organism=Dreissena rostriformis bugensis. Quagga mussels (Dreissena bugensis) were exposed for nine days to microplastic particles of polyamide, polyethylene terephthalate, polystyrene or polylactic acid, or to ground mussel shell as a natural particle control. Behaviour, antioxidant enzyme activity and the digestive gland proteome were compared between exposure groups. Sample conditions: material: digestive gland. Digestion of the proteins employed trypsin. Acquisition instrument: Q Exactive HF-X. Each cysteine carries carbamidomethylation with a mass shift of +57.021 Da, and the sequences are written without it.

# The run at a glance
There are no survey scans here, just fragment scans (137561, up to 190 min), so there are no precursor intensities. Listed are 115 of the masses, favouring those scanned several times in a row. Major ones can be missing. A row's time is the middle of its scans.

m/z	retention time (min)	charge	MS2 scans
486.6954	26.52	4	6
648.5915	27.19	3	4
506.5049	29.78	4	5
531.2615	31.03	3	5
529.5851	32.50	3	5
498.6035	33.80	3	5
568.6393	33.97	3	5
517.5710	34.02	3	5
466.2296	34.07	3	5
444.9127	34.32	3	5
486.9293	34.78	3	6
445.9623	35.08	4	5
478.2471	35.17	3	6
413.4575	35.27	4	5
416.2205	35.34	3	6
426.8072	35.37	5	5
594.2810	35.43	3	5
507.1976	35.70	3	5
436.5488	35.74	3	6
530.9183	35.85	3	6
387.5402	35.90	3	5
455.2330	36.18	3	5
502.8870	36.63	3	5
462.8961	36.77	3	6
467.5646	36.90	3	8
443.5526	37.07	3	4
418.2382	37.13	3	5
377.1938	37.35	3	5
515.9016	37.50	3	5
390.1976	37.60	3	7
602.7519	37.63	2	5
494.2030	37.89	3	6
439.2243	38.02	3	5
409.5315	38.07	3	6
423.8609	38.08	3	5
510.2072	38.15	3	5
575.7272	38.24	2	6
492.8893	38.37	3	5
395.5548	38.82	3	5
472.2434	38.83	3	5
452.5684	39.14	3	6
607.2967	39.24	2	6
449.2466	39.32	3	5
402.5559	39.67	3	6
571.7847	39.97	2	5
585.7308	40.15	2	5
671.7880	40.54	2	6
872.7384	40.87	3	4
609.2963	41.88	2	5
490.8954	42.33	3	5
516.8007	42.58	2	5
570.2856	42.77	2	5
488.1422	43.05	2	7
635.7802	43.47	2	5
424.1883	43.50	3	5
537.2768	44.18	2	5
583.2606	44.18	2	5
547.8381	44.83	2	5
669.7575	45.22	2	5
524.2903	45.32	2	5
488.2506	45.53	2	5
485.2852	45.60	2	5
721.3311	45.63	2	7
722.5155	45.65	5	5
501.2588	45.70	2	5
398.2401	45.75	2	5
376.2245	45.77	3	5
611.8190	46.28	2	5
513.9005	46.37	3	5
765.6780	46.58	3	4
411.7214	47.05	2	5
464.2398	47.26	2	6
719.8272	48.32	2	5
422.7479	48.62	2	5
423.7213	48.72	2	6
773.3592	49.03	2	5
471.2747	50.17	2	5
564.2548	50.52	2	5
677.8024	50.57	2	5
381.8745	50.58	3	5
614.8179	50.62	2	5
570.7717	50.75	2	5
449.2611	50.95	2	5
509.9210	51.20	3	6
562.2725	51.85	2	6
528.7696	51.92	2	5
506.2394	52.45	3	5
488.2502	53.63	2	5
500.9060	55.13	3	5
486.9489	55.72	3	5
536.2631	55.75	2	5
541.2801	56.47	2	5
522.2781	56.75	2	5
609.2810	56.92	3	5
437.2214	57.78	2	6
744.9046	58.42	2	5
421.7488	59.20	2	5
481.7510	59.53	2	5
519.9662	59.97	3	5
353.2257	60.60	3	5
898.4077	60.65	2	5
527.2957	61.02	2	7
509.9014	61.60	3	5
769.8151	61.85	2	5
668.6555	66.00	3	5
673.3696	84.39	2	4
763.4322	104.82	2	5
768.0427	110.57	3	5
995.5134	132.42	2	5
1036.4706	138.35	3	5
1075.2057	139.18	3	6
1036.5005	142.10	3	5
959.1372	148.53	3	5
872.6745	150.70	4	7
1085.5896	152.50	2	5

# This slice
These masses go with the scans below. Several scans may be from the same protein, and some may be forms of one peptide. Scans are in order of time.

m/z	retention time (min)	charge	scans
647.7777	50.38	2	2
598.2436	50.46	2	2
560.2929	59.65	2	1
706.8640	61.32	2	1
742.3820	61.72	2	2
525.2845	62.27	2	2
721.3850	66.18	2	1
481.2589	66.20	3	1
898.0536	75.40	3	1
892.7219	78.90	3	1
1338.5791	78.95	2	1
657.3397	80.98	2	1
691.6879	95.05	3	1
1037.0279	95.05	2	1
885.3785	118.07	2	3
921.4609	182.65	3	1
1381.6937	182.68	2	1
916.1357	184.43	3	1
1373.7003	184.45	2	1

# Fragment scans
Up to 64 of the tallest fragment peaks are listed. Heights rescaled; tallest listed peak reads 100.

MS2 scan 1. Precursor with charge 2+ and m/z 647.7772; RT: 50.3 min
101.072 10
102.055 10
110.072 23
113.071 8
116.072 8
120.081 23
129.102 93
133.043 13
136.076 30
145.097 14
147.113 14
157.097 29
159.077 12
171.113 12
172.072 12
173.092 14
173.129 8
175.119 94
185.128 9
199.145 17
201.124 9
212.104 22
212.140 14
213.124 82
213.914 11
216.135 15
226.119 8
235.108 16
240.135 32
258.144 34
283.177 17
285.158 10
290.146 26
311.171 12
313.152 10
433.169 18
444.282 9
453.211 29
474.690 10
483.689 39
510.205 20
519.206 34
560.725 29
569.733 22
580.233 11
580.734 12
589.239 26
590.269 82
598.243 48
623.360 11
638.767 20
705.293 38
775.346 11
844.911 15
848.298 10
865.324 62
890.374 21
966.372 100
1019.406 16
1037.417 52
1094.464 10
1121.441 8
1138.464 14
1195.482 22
Top hit: VGTATCDHYDR (almost certain)
Protein: Apple domain-containing protein (DPMN_082494, A0A9D4BA75, Dreissena polymorpha)
What each peak is: 110.072 (imm. H) | 129.102 (a2) | 133.043 (imm. C(cam)) | 136.076 (imm. Y) | 145.097 (TA-CO internal) | 157.097 (b2) | 159.077 (GT internal) | 173.092 (TA internal) | 175.119 (y1) | 240.135 (b3-H2O) | 258.144 (b3) | 290.146 (y2) | 311.171 (b4-H2O) | 433.169 (y6 2+) | 453.211 (y3) | 474.690 (y7-H2O 2+) | 483.689 (y7 2+) | 510.205 (y8-H2O 2+) | 519.206 (y8 2+) | 560.725 (b10 2+) | 569.733 (y9 2+) | 589.239 (y10-H2O 2+) | 590.269 (b6) | 598.243 (y10 2+) | 638.767 (precursor-H2O 2+) | 705.293 (b7) | 848.298 (y6-NH3) | 865.324 (y6) | 966.372 (y7) | 1019.406 (y8-H2O) | 1037.417 (y8) | 1121.441 (y9-NH3) | 1138.464 (y9) | 1195.482 (y10)

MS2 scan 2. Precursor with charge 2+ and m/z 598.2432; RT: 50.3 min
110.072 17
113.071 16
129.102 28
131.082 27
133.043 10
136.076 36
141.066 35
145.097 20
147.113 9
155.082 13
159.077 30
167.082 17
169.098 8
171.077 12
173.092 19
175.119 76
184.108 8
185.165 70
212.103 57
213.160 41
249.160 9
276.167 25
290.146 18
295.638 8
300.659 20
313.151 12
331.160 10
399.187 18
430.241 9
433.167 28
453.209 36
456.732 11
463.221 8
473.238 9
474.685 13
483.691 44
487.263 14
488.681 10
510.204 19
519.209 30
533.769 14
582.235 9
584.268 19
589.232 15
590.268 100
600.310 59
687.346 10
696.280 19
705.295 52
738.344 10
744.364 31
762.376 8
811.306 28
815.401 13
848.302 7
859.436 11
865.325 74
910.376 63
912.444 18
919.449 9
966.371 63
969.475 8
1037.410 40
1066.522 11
Compared with scan 1, this peptide measures about 99.07 Da lighter. Shared peaks include that scan's y2, y3, y6, y6 2+, y7, y7 2+, y8 and y8 2+. Shifted by that mass: scan 1's b3 to 159.077 (b2 here).
Top hit: GTATCDHYDR (almost certain)
Protein: Apple domain-containing protein (DPMN_082494, A0A9D4BA75, Dreissena polymorpha)
What each peak is: 110.072 (imm. H) | 131.082 (a2) | 133.043 (imm. C(cam)) | 136.076 (imm. Y) | 141.066 (b2-H2O) | 145.097 (TA-CO internal) | 155.082 (TA-H2O internal) | 159.077 (b2) | 173.092 (TA internal) | 175.119 (y1) | 212.103 (b3-H2O) | 290.146 (y2) | 313.151 (b4-H2O) | 331.160 (b4) | 433.167 (y6 2+) | 453.209 (y3) | 474.685 (y7-H2O 2+) | 483.691 (y7 2+) | 510.204 (y8-H2O 2+) | 519.209 (y8 2+) | 590.268 (y4) | 705.295 (y5) | 848.302 (y6-NH3) | 865.325 (y6) | 966.371 (y7) | 1037.410 (y8)

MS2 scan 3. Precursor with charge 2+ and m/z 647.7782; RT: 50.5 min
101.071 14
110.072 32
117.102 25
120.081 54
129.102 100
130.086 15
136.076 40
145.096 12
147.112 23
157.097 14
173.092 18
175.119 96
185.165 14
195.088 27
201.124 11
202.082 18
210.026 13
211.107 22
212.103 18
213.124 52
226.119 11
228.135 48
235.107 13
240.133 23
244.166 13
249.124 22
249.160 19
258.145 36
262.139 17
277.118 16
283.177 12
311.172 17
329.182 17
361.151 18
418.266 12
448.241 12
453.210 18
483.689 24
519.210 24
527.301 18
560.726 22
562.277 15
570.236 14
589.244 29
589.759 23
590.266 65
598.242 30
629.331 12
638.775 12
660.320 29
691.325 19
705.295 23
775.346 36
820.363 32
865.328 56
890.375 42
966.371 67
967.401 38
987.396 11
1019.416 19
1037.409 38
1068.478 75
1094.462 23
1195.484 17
The same precursor as scan 1 and at about the same time. Shared peaks include that scan's y3, y6, y7, y7 2+, y8, y8 2+, y10 and y10 2+.
Top hit: VGTATCDHYDR (almost certain)
Protein: Apple domain-containing protein (DPMN_082494, A0A9D4BA75, Dreissena polymorpha)
What each peak is: 110.072 (imm. H) | 129.102 (a2) | 136.076 (imm. Y) | 145.096 (TA-CO internal) | 157.097 (b2) | 173.092 (TA internal) | 175.119 (y1) | 240.133 (b3-H2O) | 258.145 (b3) | 311.172 (b4-H2O) | 329.182 (b4) | 453.210 (y3) | 483.689 (y7 2+) | 519.210 (y8 2+) | 560.726 (b10 2+) | 589.244 (y10-H2O 2+) | 590.266 (b6) | 598.242 (y10 2+) | 638.775 (precursor-H2O 2+) | 705.295 (b7) | 865.328 (y6) | 966.371 (y7) | 987.396 (b9-H2O) | 1019.416 (y8-H2O) | 1037.409 (y8) | 1195.484 (y10)

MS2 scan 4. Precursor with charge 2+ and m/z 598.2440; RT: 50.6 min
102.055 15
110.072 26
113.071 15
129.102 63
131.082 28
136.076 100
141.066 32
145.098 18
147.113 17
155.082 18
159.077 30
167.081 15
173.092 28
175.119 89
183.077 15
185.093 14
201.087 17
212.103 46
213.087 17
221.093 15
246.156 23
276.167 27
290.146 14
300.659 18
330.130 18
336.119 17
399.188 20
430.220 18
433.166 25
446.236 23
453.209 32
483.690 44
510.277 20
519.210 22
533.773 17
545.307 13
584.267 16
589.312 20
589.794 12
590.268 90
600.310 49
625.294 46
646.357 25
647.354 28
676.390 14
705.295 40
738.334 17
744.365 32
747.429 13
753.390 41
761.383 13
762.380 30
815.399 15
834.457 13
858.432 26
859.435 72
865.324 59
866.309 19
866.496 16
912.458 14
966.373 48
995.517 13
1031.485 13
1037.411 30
Same precursor as scan 2 and at about the same time. Recurring here: that scan's y4, y5, y6, y6 2+, y7, y7 2+, y8 and y8 2+.
Top hit: GTATCDHYDR (almost certain)
Protein: Apple domain-containing protein (DPMN_082494, A0A9D4BA75, Dreissena polymorpha)
What each peak is: 110.072 (imm. H) | 131.082 (a2) | 136.076 (imm. Y) | 141.066 (b2-H2O) | 145.098 (TA-CO internal) | 155.082 (TA-H2O internal) | 159.077 (b2) | 173.092 (TA internal) | 175.119 (y1) | 212.103 (b3-H2O) | 290.146 (y2) | 433.166 (y6 2+) | 453.209 (y3) | 483.690 (y7 2+) | 519.210 (y8 2+) | 590.268 (y4) | 705.295 (y5) | 865.324 (y6) | 966.373 (y7) | 1037.411 (y8)

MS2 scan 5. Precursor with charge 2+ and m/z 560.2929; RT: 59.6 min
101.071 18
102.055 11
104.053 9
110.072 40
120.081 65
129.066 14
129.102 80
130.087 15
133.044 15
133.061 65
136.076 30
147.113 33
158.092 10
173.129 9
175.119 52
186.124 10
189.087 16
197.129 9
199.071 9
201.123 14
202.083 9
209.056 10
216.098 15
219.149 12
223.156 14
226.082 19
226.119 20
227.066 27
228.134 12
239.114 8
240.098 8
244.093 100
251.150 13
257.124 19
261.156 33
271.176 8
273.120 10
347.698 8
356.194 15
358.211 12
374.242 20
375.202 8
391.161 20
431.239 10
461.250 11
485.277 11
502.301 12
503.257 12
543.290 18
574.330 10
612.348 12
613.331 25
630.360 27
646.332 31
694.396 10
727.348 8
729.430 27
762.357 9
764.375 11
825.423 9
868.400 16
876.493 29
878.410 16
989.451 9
Top hit: DQFVQQINK (almost certain)
Protein: Apple domain-containing protein (DPMN_082494, A0A9D4BA75, Dreissena polymorpha)
What each peak is: 101.071 (imm. Q) | 120.081 (imm. F) | 129.102 (y1-H2O) | 130.087 (y1-NH3) | 147.113 (y1) | 216.098 (a2) | 226.082 (b2-H2O) | 227.066 (b2-NH3) | 244.093 (b2) | 261.156 (y2) | 356.194 (VQQ internal) | 374.242 (y3) | 375.202 (QFV internal) | 391.161 (b3) | 485.277 (y4-NH3) | 502.301 (y4) | 613.331 (y5-NH3) | 630.360 (y5) | 729.430 (y6) | 876.493 (y7)

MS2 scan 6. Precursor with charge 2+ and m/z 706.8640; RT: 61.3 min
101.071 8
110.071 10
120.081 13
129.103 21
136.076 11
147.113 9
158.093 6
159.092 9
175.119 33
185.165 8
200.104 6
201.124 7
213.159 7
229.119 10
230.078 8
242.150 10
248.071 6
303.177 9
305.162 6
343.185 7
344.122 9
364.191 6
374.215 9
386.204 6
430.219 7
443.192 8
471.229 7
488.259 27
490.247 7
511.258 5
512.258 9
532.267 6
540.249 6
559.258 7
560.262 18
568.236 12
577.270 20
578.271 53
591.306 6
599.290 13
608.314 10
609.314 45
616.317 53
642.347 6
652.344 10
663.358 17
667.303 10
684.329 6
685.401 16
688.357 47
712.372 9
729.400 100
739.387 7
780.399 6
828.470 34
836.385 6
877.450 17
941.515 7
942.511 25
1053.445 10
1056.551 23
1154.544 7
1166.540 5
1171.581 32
Top hit: GAIDNNVIQNAQR (almost certain)
Protein: Apple domain-containing protein (DPMN_082494, A0A9D4BA75, Dreissena polymorpha)
What each peak is: 101.071 (a2) | 158.093 (y1-NH3) | 175.119 (y1) | 185.165 (VI-CO internal) | 200.104 (AQ internal) | 201.124 (ID-CO internal) | 213.159 (VI internal) | 229.119 (ID internal) | 230.078 (DN internal) | 242.150 (b3) | 303.177 (y2) | 344.122 (DNN internal) | 374.215 (y3) | 488.259 (y4) | 568.236 (b6-NH3) | 599.290 (y5-NH3) | 616.317 (y5) | 667.303 (b7-NH3) | 684.329 (b7) | 712.372 (y6-NH3) | 729.400 (y6) | 828.470 (y7) | 942.511 (y8) | 1056.551 (y9) | 1154.544 (y10-NH3) | 1171.581 (y10)

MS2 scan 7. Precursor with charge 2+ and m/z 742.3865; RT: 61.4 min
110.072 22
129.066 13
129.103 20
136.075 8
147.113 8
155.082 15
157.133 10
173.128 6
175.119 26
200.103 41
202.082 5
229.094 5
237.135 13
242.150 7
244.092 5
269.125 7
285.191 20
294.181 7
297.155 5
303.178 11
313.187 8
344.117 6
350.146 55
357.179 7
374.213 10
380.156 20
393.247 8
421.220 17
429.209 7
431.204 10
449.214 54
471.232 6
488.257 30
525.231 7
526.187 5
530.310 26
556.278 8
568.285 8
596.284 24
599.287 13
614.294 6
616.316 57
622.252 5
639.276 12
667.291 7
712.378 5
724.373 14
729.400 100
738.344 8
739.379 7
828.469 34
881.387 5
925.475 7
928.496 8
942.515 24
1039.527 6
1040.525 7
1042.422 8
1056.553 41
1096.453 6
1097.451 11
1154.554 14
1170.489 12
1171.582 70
Against scan 6, this peptide measures about 71.04 Da heavier. Recurring here: scan 6's y3, y4, y5, y6, y7, y8, y9 and y10. Moved by the same mass: scan 6's b3 to 313.187 (b4 here).
Top hit: AGAIDNNVIQNAQR (almost certain)
Protein: Apple domain-containing protein (DPMN_082494, A0A9D4BA75, Dreissena polymorpha)
What each peak is: 129.066 (b2) | 175.119 (y1) | 200.103 (b3) | 229.094 (NN internal) | 242.150 (IQ internal) | 285.191 (a4) | 303.178 (y2) | 313.187 (b4) | 344.117 (DNN internal) | 357.179 (GAID internal) | 374.213 (y3) | 471.232 (y4-NH3) | 488.257 (y4) | 525.231 (b6-NH3) | 599.287 (y5-NH3) | 616.316 (y5) | 639.276 (b7-NH3) | 712.378 (y6-NH3) | 729.400 (y6) | 738.344 (b8-NH3) | 828.469 (y7) | 942.515 (y8) | 1039.527 (y9-NH3) | 1040.525 (y9-NH3 isotope) | 1056.553 (y9) | 1154.554 (y10-NH3) | 1171.582 (y10)

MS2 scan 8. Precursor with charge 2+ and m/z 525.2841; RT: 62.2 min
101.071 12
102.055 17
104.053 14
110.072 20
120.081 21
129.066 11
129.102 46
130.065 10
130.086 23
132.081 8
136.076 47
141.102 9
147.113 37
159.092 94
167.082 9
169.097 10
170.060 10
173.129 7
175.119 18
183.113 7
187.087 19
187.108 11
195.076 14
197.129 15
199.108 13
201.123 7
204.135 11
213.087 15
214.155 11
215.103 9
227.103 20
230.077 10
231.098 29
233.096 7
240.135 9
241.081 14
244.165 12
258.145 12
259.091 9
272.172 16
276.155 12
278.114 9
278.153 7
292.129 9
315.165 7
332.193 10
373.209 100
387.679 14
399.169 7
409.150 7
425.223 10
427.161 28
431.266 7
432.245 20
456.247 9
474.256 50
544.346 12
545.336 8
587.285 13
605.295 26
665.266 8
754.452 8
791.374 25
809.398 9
Top hit: VDYQLVQGK (highly likely)
Protein: Apple domain-containing protein (DPMN_082494, A0A9D4BA75, Dreissena polymorpha)
What each peak is: 101.071 (imm. Q) | 129.102 (y1-H2O) | 130.086 (y1-NH3) | 136.076 (imm. Y) | 147.113 (y1) | 187.108 (a2) | 204.135 (y2) | 215.103 (b2) | 315.165 (y3-NH3) | 332.193 (y3) | 431.266 (y4) | 544.346 (y5)

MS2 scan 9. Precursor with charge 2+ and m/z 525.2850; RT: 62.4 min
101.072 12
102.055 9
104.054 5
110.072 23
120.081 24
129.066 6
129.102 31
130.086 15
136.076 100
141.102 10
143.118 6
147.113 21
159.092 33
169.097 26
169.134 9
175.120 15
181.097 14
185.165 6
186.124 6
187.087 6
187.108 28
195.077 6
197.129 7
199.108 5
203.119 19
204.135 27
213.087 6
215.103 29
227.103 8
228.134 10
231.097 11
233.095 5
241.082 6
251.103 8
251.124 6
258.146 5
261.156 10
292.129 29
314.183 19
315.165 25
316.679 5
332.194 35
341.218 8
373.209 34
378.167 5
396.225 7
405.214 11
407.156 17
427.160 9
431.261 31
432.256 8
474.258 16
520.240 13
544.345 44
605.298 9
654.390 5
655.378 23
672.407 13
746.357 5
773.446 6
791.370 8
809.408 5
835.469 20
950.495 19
Same precursor as scan 8 and at about the same time. Recurring here: scan 8's b2, y1, y2, y3, y4 and y5.
Top hit: VDYQLVQGK (almost certain)
Protein: Apple domain-containing protein (DPMN_082494, A0A9D4BA75, Dreissena polymorpha)
What each peak is: 101.072 (imm. Q) | 129.102 (y1-H2O) | 130.086 (y1-NH3) | 136.076 (imm. Y) | 147.113 (y1) | 186.124 (y2-H2O) | 187.108 (a2) | 204.135 (y2) | 215.103 (b2) | 228.134 (VQ internal) | 292.129 (YQ internal) | 314.183 (y3-H2O) | 315.165 (y3-NH3) | 332.194 (y3) | 341.218 (QLV internal) | 378.167 (b3) | 405.214 (YQL internal) | 407.156 (DYQ internal) | 431.261 (y4) | 520.240 (DYQL internal) | 544.345 (y5) | 655.378 (y6-NH3) | 672.407 (y6) | 835.469 (y7) | 950.495 (y8)

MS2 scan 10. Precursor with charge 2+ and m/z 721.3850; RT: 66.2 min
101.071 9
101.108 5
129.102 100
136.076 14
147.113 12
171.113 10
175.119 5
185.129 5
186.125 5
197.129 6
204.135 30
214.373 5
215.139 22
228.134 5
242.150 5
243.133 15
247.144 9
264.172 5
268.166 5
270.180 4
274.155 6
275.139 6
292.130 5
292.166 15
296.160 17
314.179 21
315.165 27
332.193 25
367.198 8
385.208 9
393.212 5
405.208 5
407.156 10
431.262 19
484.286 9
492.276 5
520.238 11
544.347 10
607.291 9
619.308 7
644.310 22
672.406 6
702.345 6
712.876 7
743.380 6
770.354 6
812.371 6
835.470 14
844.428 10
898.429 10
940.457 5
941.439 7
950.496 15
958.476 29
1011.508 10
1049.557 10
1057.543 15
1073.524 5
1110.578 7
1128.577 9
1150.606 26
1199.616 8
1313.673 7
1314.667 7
Compared with scan 9, this peptide measures about 392.20 Da heavier. Shared peaks include scan 9's y1, y2, y3, y4, y5, y6, y7 and y8.
Top hit: KYTVDYQLVQGK (almost certain)
Protein: Apple domain-containing protein (DPMN_082494, A0A9D4BA75, Dreissena polymorpha)
What each peak is: 101.071 (imm. Q) | 101.108 (a1) | 129.102 (y1-H2O) | 136.076 (imm. Y) | 147.113 (y1) | 186.125 (y2-H2O) | 204.135 (y2) | 264.172 (a2) | 274.155 (b2-H2O) | 275.139 (b2-NH3) | 292.166 (b2) | 315.165 (y3-NH3) | 332.193 (y3) | 393.212 (b3) | 407.156 (DYQ internal) | 431.262 (y4) | 492.276 (b4) | 520.238 (DYQL internal) | 544.347 (y5) | 672.406 (y6) | 712.876 (precursor-NH3 2+) | 835.470 (y7) | 898.429 (b7) | 950.496 (y8) | 1011.508 (b8) | 1049.557 (y9) | 1110.578 (b9) | 1150.606 (y10) | 1313.673 (y11) | 1314.667 (y11 isotope)
Likely also present: ELAAVNTVCSHIK [z=2] - 243.133 (b2) | 385.208 (b4) | 484.286 (y4) | 958.476 (y8) | 1057.543 (y9) | 1128.577 (y10) | 1199.616 (y11)

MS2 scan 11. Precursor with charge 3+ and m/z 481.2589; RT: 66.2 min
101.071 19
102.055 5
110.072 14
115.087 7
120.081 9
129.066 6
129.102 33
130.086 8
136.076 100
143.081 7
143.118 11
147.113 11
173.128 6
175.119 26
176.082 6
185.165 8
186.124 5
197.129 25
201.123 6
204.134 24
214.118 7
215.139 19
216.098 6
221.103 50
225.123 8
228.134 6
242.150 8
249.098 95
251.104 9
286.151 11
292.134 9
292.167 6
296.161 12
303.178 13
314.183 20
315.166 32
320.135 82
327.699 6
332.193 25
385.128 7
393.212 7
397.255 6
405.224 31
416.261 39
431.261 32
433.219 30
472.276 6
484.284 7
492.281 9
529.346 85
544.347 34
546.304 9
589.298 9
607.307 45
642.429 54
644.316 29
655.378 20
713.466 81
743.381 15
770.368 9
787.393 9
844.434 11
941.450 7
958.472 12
The same neutral mass as scan 10, at another charge and at about the same time. Recurring here: that scan's b2, b3, b4, y1, y2, y3, y4 and y5.
Top hit: KYTVDYQLVQGK (almost certain)
Protein: Apple domain-containing protein (DPMN_082494, A0A9D4BA75, Dreissena polymorpha)
What each peak is: 101.071 (imm. Q) | 129.102 (y1-H2O) | 130.086 (y1-NH3) | 136.076 (imm. Y) | 147.113 (y1) | 186.124 (y2-H2O) | 204.134 (y2) | 292.167 (b2) | 314.183 (y3-H2O) | 315.166 (y3-NH3) | 332.193 (y3) | 393.212 (b3) | 431.261 (y4) | 492.281 (b4) | 544.347 (y5) | 589.298 (b5-H2O) | 607.307 (b5) | 655.378 (y6-NH3) | 770.368 (b6)
Likely also present: ELAAVNTVCSHIK [z=3] - 397.255 (y3) | 484.284 (y4) | 644.316 (y5) | 844.434 (y7) | 958.472 (b9)

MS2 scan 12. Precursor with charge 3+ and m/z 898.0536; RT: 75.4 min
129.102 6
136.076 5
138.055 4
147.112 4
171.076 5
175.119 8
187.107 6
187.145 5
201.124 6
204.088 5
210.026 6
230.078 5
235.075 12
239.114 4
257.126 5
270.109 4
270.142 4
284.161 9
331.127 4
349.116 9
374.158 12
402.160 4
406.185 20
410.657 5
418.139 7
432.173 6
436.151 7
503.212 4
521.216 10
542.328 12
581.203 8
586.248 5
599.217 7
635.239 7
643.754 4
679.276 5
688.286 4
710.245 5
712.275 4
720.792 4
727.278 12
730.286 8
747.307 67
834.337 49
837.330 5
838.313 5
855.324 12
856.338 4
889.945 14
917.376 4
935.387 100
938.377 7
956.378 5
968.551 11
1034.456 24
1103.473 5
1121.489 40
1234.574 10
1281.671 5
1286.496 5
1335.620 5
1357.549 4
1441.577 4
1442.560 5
Top hit: no reliable match

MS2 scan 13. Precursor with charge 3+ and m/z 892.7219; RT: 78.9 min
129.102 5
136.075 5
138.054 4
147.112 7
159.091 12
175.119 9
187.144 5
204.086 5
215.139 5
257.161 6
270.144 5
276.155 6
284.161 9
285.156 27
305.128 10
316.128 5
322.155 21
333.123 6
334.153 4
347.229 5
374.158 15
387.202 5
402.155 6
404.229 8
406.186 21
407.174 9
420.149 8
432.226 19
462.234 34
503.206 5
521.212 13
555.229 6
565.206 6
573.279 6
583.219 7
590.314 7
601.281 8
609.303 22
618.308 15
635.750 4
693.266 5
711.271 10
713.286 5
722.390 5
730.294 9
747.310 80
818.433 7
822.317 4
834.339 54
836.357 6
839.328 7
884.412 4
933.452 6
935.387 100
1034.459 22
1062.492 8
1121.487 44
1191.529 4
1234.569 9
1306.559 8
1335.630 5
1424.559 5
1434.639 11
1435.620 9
Top hit: no reliable match

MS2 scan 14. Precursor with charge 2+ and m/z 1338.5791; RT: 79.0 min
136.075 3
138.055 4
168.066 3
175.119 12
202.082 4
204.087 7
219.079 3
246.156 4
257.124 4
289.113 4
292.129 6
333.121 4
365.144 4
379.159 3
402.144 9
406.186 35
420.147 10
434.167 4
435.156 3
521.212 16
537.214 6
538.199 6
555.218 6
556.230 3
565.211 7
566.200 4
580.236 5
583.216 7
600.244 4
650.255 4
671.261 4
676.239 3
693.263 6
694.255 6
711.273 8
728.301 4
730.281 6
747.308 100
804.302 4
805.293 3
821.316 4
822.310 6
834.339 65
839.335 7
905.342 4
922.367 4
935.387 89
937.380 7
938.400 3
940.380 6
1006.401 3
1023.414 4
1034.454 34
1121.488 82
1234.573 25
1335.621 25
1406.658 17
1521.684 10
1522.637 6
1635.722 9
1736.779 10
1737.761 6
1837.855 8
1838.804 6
Top hit: no reliable match

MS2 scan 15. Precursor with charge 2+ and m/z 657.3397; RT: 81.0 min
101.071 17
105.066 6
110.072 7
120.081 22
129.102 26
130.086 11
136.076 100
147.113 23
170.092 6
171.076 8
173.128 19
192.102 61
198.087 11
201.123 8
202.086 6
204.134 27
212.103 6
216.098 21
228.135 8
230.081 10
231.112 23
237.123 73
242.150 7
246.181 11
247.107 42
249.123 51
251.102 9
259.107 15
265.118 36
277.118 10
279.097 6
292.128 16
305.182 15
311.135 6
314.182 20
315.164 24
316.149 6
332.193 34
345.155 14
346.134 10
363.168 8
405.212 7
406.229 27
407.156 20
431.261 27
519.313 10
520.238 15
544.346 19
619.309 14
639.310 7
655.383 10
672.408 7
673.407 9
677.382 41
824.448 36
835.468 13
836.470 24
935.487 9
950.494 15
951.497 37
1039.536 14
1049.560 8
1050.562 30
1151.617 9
Compared with scan 11, this peptide measures about 128.09 Da lighter. Recurring here: scan 11's y1, y2, y3, y4 and y5. Moved by the same mass: that scan's b3 to 265.118 (b2 here).
Top hit: YTVDYQLVQGK (almost certain)
Protein: Apple domain-containing protein (DPMN_082494, A0A9D4BA75, Dreissena polymorpha)
What each peak is: 101.071 (imm. Q) | 129.102 (y1-H2O) | 130.086 (y1-NH3) | 136.076 (imm. Y) | 147.113 (y1) | 204.134 (y2) | 237.123 (a2) | 247.107 (b2-H2O) | 265.118 (b2) | 314.182 (y3-H2O) | 315.164 (y3-NH3) | 316.149 (TVD internal) | 332.193 (y3) | 405.212 (YQL internal) | 407.156 (DYQ internal) | 431.261 (y4) | 520.238 (DYQL internal) | 544.346 (y5) | 655.383 (y6-NH3) | 672.408 (y6) | 835.468 (y7) | 950.494 (y8) | 1049.560 (y9)
Likely also present: EFSQFGTITSAK [z=2] - 277.118 (b2) | 305.182 (y3) | 406.229 (y4) | 519.313 (y5) | 677.382 (y7) | 824.448 (y8) | 1039.536 (y10)

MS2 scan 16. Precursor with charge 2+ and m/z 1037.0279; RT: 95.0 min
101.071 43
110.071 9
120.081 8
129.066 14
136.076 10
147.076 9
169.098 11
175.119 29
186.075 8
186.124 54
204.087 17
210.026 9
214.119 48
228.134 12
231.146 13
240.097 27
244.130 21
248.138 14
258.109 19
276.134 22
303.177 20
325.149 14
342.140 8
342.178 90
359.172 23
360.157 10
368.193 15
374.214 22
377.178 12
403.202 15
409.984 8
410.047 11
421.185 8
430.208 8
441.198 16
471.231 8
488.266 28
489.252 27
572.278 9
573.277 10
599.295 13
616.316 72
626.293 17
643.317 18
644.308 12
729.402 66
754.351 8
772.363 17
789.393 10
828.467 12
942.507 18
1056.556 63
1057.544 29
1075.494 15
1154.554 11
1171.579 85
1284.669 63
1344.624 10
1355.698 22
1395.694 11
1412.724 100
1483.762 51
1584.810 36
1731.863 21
Compared with scan 7, this peptide measures about 589.28 Da heavier. The peaks in common include that scan's y3, y4, y5, y6, y7, y8, y9 and y10. Shifted by that mass: that scan's b3 to 789.393 (b8 here).
Top hit: NVQFTAGAIDNNVIQNAQR (almost certain)
Protein: Apple domain-containing protein (DPMN_082494, A0A9D4BA75, Dreissena polymorpha)
What each peak is: 101.071 (imm. Q) | 120.081 (imm. F) | 129.066 (AG internal) | 175.119 (y1) | 186.124 (a2) | 214.119 (b2) | 228.134 (VQ internal) | 248.138 (QF-CO internal) | 276.134 (QF internal) | 303.177 (y2) | 325.149 (b3-NH3) | 342.178 (b3) | 374.214 (y3) | 471.231 (b4-H2O) | 488.266 (y4) | 489.252 (b4) | 572.278 (b5-H2O) | 599.295 (y5-NH3) | 616.316 (y5) | 643.317 (b6-H2O) | 644.308 (b6-NH3) | 729.402 (y6) | 772.363 (b8-NH3) | 789.393 (b8) | 828.467 (y7) | 942.507 (y8) | 1056.556 (y9) | 1154.554 (y10-NH3) | 1171.579 (y10) | 1284.669 (y11) | 1355.698 (y12) | 1395.694 (y13-NH3) | 1412.724 (y13) | 1483.762 (y14) | 1584.810 (y15) | 1731.863 (y16)

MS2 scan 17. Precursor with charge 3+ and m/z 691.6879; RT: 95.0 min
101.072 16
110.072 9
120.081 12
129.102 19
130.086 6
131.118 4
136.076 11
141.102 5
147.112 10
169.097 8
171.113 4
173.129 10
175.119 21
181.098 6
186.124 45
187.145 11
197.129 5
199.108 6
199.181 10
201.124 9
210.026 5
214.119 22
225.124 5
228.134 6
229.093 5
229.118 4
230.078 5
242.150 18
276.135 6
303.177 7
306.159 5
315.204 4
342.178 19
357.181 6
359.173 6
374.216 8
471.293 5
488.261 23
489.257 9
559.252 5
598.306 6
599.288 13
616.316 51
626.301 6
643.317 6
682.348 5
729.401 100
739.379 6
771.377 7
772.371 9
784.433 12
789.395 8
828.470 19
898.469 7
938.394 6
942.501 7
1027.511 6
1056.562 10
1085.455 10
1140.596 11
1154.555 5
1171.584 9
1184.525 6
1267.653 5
Same neutral mass as scan 16, at another charge and at about the same time. Recurring here: scan 16's y2, y3, y4, y5, y6, y7, y9 and y10.
Top hit: NVQFTAGAIDNNVIQNAQR (almost certain)
Protein: Apple domain-containing protein (DPMN_082494, A0A9D4BA75, Dreissena polymorpha)
What each peak is: 101.072 (imm. Q) | 120.081 (imm. F) | 175.119 (y1) | 186.124 (a2) | 201.124 (ID-CO internal) | 214.119 (b2) | 228.134 (VQ internal) | 229.093 (NN internal) | 229.118 (ID internal) | 230.078 (DN internal) | 242.150 (IQ internal) | 276.135 (QF internal) | 303.177 (y2) | 342.178 (b3) | 374.216 (y3) | 488.261 (y4) | 599.288 (y5-NH3) | 616.316 (y5) | 643.317 (b6-H2O) | 729.401 (y6) | 771.377 (b8-H2O) | 772.371 (b8-NH3) | 789.395 (b8) | 828.470 (y7) | 1056.562 (y9) | 1154.555 (y10-NH3) | 1171.584 (y10) | 1267.653 (y11-NH3)

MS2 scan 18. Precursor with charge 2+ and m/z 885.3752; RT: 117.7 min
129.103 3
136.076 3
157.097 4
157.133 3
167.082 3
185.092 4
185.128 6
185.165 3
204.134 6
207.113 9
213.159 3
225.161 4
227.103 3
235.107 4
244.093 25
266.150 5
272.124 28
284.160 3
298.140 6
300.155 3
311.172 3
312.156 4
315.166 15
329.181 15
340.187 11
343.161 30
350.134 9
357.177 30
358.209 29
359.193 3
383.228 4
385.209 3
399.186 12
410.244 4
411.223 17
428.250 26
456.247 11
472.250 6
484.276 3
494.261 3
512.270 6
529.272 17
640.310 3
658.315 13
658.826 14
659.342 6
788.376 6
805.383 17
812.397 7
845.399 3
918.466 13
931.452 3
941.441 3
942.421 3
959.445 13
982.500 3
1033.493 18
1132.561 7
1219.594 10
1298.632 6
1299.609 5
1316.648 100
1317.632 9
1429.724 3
Top hit: SFDYCDGISTCFLGK (highly likely)
Protein: Apple domain-containing protein (DPMN_082494, A0A9D4BA75, Dreissena polymorpha)
What each peak is: 129.103 (y1-H2O) | 136.076 (imm. Y) | 204.134 (y2) | 207.113 (a2) | 235.107 (b2) | 350.134 (b3) | 812.397 (y7) | 982.500 (y9)

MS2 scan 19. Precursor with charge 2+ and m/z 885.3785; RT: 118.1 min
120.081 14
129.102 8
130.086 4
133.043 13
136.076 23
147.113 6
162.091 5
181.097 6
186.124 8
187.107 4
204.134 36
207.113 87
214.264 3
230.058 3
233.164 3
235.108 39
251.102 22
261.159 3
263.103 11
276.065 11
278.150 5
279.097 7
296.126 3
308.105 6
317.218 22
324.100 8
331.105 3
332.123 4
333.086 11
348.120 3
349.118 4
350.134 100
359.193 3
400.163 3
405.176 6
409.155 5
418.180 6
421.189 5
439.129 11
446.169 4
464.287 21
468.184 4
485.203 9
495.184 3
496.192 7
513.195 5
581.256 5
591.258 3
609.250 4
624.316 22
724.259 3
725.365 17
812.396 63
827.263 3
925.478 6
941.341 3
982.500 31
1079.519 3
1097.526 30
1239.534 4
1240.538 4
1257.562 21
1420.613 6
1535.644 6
Same precursor as scan 18 and at about the same time. The peaks in common include scan 18's b2, b3, y2, y7 and y9.
Top hit: SFDYCDGISTCFLGK (almost certain)
Protein: Apple domain-containing protein (DPMN_082494, A0A9D4BA75, Dreissena polymorpha)
What each peak is: 120.081 (imm. F) | 129.102 (y1-H2O) | 130.086 (y1-NH3) | 133.043 (imm. C(cam)) | 136.076 (imm. Y) | 147.113 (y1) | 186.124 (y2-H2O) | 187.107 (y2-NH3) | 204.134 (y2) | 207.113 (a2) | 233.164 (FL-CO internal) | 235.108 (b2) | 251.102 (DY-CO internal) | 261.159 (FL internal) | 263.103 (FD internal) | 276.065 (CD internal) | 279.097 (DY internal) | 308.105 (CF internal) | 317.218 (y3) | 324.100 (YC internal) | 331.105 (STC-H2O internal) | 332.123 (b3-H2O) | 333.086 (CDG internal) | 349.118 (STC internal) | 350.134 (b3) | 359.193 (GIST internal) | 409.155 (TCF internal) | 421.189 (CFL internal) | 439.129 (DYC internal) | 446.169 (CDGI internal) | 464.287 (y4) | 485.203 (a4) | 495.184 (b4-H2O) | 513.195 (b4) | 624.316 (y5) | 725.365 (y6) | 812.396 (y7) | 827.263 (b7-H2O) | 925.478 (y8) | 982.500 (y9) | 1079.519 (y10-H2O) | 1097.526 (y10) | 1240.538 (y11-NH3) | 1257.562 (y11) | 1420.613 (y12) | 1535.644 (y13)

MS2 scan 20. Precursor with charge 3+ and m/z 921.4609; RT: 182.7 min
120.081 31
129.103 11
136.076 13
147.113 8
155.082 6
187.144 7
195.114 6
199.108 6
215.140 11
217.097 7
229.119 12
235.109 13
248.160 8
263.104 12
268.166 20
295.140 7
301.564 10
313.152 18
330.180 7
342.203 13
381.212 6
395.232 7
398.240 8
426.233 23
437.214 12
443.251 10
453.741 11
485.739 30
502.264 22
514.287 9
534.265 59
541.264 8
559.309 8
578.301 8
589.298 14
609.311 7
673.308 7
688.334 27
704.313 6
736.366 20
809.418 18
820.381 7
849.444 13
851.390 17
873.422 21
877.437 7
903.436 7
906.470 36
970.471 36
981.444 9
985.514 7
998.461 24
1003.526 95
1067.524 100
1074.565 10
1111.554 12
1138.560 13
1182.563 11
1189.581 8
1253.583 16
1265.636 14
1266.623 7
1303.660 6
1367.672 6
Top hit: FDPTNIYFIATLLDAPPPM[+15.9949]AYFTK (almost certain)
Protein: Apple domain-containing protein (DPMN_082494, A0A9D4BA75, Dreissena polymorpha)
What each peak is: 120.081 (imm. F) | 129.103 (y1-H2O) | 136.076 (imm. Y) | 147.113 (y1) | 187.144 (TL-CO internal) | 195.114 (PP internal) | 199.108 (PT internal) | 215.140 (TL internal) | 229.119 (LD internal) | 235.109 (a2) | 248.160 (y2) | 263.104 (b2) | 295.140 (PTN-H2O internal) | 313.152 (PTN internal) | 342.203 (LLD internal) | 395.232 (y3) | 426.233 (PTNI internal) | 437.214 (y7 2+) | 443.251 (TLLD internal) | 453.741 (y8-CH4SO 2+) | 485.739 (y8 2+) | 502.264 (y9-CH4SO 2+) | 534.265 (y9 2+) | 541.264 (y4-NH3) | 589.298 (PTNIY internal) | 688.334 (b6) | 736.366 (PTNIYF internal) | 809.418 (y7-CH4SO) | 851.390 (b7) | 873.422 (y7) | 906.470 (y8-CH4SO) | 970.471 (y8) | 981.444 (b8-NH3) | 998.461 (b8) | 1003.526 (y9-CH4SO) | 1067.524 (y9) | 1074.565 (y10-CH4SO) | 1111.554 (b9) | 1138.560 (y10) | 1182.563 (b10) | 1189.581 (y11-CH4SO) | 1253.583 (y11) | 1265.636 (b11-H2O) | 1266.623 (b11-NH3)

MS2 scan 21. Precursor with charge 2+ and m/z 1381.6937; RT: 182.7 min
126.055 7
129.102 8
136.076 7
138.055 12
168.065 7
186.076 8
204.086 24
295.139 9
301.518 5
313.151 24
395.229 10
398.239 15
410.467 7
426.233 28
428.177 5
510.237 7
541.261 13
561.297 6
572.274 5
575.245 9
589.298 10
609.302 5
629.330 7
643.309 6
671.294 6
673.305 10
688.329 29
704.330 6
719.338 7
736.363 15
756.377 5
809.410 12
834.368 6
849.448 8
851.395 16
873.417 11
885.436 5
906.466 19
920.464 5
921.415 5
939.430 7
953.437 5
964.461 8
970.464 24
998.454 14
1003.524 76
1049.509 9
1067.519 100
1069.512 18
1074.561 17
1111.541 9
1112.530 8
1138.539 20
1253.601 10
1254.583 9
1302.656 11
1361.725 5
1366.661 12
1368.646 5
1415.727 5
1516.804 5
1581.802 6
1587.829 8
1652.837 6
The same neutral mass as scan 20, in a different charge state and at about the same time. Recurring here: that scan's b8, b9, y3, y7, y8, y9, y10 and y11.
Top hit: FDPTNIYFIATLLDAPPPM[+15.9949]AYFTK (almost certain)
Protein: Apple domain-containing protein (DPMN_082494, A0A9D4BA75, Dreissena polymorpha)
What each peak is: 129.102 (y1-H2O) | 136.076 (imm. Y) | 295.139 (PTN-H2O internal) | 313.151 (PTN internal) | 395.229 (y3) | 426.233 (PTNI internal) | 428.177 (DPTN internal) | 510.237 (PPPM[+15.9949]A internal) | 541.261 (y4-NH3) | 575.245 (b5) | 589.298 (PTNIY internal) | 629.330 (y5) | 671.294 (b6-NH3) | 673.305 (PPPM[+15.9949]AY internal) | 688.329 (b6) | 736.363 (PTNIYF internal) | 834.368 (b7-NH3) | 851.395 (b7) | 873.417 (y7) | 906.466 (y8-CH4SO) | 953.437 (y8-NH3) | 970.464 (y8) | 998.454 (b8) | 1003.524 (y9-CH4SO) | 1049.509 (y9-H2O) | 1067.519 (y9) | 1074.561 (y10-CH4SO) | 1111.541 (b9) | 1138.539 (y10) | 1253.601 (y11) | 1366.661 (y12) | 1516.804 (y14-CH4SO) | 1587.829 (y15-CH4SO)

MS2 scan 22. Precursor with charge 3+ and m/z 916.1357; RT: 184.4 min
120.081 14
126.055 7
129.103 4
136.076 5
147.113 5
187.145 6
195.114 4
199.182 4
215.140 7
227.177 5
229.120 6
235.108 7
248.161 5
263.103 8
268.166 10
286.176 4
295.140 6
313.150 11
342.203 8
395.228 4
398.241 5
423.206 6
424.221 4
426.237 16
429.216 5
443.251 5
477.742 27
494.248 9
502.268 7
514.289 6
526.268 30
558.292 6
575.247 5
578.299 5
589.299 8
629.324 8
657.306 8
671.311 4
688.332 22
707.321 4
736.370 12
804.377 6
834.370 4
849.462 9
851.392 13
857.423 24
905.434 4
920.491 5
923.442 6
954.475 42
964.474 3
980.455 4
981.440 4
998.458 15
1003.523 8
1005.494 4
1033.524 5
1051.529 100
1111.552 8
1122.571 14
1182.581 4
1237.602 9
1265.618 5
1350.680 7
Relative to scan 20, the neutral mass is about 15.98 Da lighter. The peaks in common include that scan's b6, b7, b8, b9, b10, y1, y2 and y3. Moved by the same mass, divided by the ion's charge: that scan's y7 2+ to 429.216, y8 to 954.475, y8 2+ to 477.742, y9 to 1051.529, y9 2+ to 526.268.
Top hit: FDPTNIYFIATLLDAPPPMAYFTK (almost certain)
Protein: Apple domain-containing protein (DPMN_082494, A0A9D4BA75, Dreissena polymorpha)
What each peak is: 120.081 (imm. F) | 129.103 (y1-H2O) | 136.076 (imm. Y) | 147.113 (y1) | 187.145 (TL-CO internal) | 195.114 (PP internal) | 199.182 (LL-CO internal) | 215.140 (TL internal) | 227.177 (LL internal) | 229.120 (LD internal) | 235.108 (a2) | 248.161 (y2) | 263.103 (b2) | 268.166 (IAT-H2O internal) | 286.176 (IAT internal) | 295.140 (PTN-H2O internal) | 313.150 (PTN internal) | 342.203 (LLD internal) | 395.228 (y3) | 423.206 (PPPM internal) | 424.221 (IYF internal) | 426.237 (PTNI internal) | 429.216 (y7 2+) | 443.251 (TLLD internal) | 477.742 (y8 2+) | 526.268 (y9 2+) | 558.292 (y4) | 575.247 (b5) | 589.299 (PTNIY internal) | 629.324 (y5) | 657.306 (PPPMAY internal) | 671.311 (b6-NH3) | 688.332 (b6) | 707.321 (PPMAYF internal) | 736.370 (PTNIYF internal) | 834.370 (b7-NH3) | 851.392 (b7) | 857.423 (y7) | 954.475 (y8) | 980.455 (b8-H2O) | 981.440 (b8-NH3) | 998.458 (b8) | 1033.524 (y9-H2O) | 1051.529 (y9) | 1111.552 (b9) | 1122.571 (y10) | 1182.581 (b10) | 1237.602 (y11) | 1265.618 (b11-H2O) | 1350.680 (y12)

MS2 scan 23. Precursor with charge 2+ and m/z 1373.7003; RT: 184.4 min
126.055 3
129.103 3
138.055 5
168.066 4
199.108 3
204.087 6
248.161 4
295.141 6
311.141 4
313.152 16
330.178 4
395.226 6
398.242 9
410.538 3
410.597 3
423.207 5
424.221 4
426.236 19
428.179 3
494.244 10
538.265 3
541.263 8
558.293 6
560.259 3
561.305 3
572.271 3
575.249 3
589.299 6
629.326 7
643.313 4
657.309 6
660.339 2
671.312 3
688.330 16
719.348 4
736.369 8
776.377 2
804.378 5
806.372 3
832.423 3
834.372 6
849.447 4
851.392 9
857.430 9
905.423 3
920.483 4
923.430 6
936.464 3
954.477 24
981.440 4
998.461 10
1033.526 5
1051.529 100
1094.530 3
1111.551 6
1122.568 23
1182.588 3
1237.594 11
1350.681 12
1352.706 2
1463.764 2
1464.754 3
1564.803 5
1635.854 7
The same neutral mass as scan 22, in a different charge state and at about the same time. Recurring here: that scan's y4, y5, y7, y8, y9, y10, y11 and y12.
Top hit: FDPTNIYFIATLLDAPPPMAYFTK (almost certain)
Protein: Apple domain-containing protein (DPMN_082494, A0A9D4BA75, Dreissena polymorpha)
What each peak is: 129.103 (y1-H2O) | 199.108 (PT internal) | 248.161 (y2) | 295.141 (PTN-H2O internal) | 311.141 (YF internal) | 313.152 (PTN internal) | 395.226 (y3) | 423.207 (PPPM internal) | 424.221 (IYF internal) | 426.236 (PTNI internal) | 428.179 (DPTN internal) | 494.244 (PPPMA internal) | 538.265 (NIYF internal) | 541.263 (y4-NH3) | 558.293 (y4) | 560.259 (PPMAY internal) | 575.249 (b5) | 589.299 (PTNIY internal) | 629.326 (y5) | 657.309 (PPPMAY internal) | 660.339 (a6) | 671.312 (b6-NH3) | 688.330 (b6) | 736.369 (PTNIYF internal) | 834.372 (b7-NH3) | 851.392 (b7) | 857.430 (y7) | 936.464 (y8-H2O) | 954.477 (y8) | 981.440 (b8-NH3) | 998.461 (b8) | 1033.526 (y9-H2O) | 1051.529 (y9) | 1094.530 (b9-NH3) | 1111.551 (b9) | 1122.568 (y10) | 1182.588 (b10) | 1237.594 (y11) | 1350.681 (y12) | 1463.764 (y13) | 1564.803 (y14) | 1635.854 (y15)

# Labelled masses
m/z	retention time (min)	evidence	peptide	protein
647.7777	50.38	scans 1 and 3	VGTATCDHYDR	Apple domain-containing protein (A0A9D4BA75)
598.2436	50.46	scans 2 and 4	GTATCDHYDR	Apple domain-containing protein (A0A9D4BA75)
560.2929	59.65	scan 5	DQFVQQINK	Apple domain-containing protein (A0A9D4BA75)
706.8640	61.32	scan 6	GAIDNNVIQNAQR	Apple domain-containing protein (A0A9D4BA75)
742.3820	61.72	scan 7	AGAIDNNVIQNAQR	Apple domain-containing protein (A0A9D4BA75)
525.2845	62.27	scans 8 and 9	VDYQLVQGK	Apple domain-containing protein (A0A9D4BA75)
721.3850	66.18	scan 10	KYTVDYQLVQGK	Apple domain-containing protein (A0A9D4BA75)
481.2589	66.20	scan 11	KYTVDYQLVQGK	Apple domain-containing protein (A0A9D4BA75)
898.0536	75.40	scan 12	unassigned	-
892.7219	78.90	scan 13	unassigned	-
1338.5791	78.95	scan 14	unassigned	-
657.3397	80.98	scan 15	YTVDYQLVQGK	Apple domain-containing protein (A0A9D4BA75)
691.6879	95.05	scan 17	NVQFTAGAIDNNVIQNAQR	Apple domain-containing protein (A0A9D4BA75)
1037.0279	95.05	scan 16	NVQFTAGAIDNNVIQNAQR	Apple domain-containing protein (A0A9D4BA75)
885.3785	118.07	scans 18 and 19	SFDYCDGISTCFLGK	Apple domain-containing protein (A0A9D4BA75)
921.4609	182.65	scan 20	FDPTNIYFIATLLDAPPPM[+15.9949]AYFTK	Apple domain-containing protein (A0A9D4BA75)
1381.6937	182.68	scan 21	FDPTNIYFIATLLDAPPPM[+15.9949]AYFTK	Apple domain-containing protein (A0A9D4BA75)
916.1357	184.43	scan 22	FDPTNIYFIATLLDAPPPMAYFTK	Apple domain-containing protein (A0A9D4BA75)
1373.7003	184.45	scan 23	FDPTNIYFIATLLDAPPPMAYFTK	Apple domain-containing protein (A0A9D4BA75)

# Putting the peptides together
- Scans 1, 2, 3, 4, 5, 6, 7, 8, 9, 10, 11, 15, 16, 17, 18, 19, 20, 21, 22 and 23: 11 peptides of Apple domain-containing protein (DPMN_082494, A0A9D4BA75, Dreissena polymorpha). These scans cover residues 533-556, 617-627, 664-682, 691-699, 767-778 and 811-825 of its 1001 residues.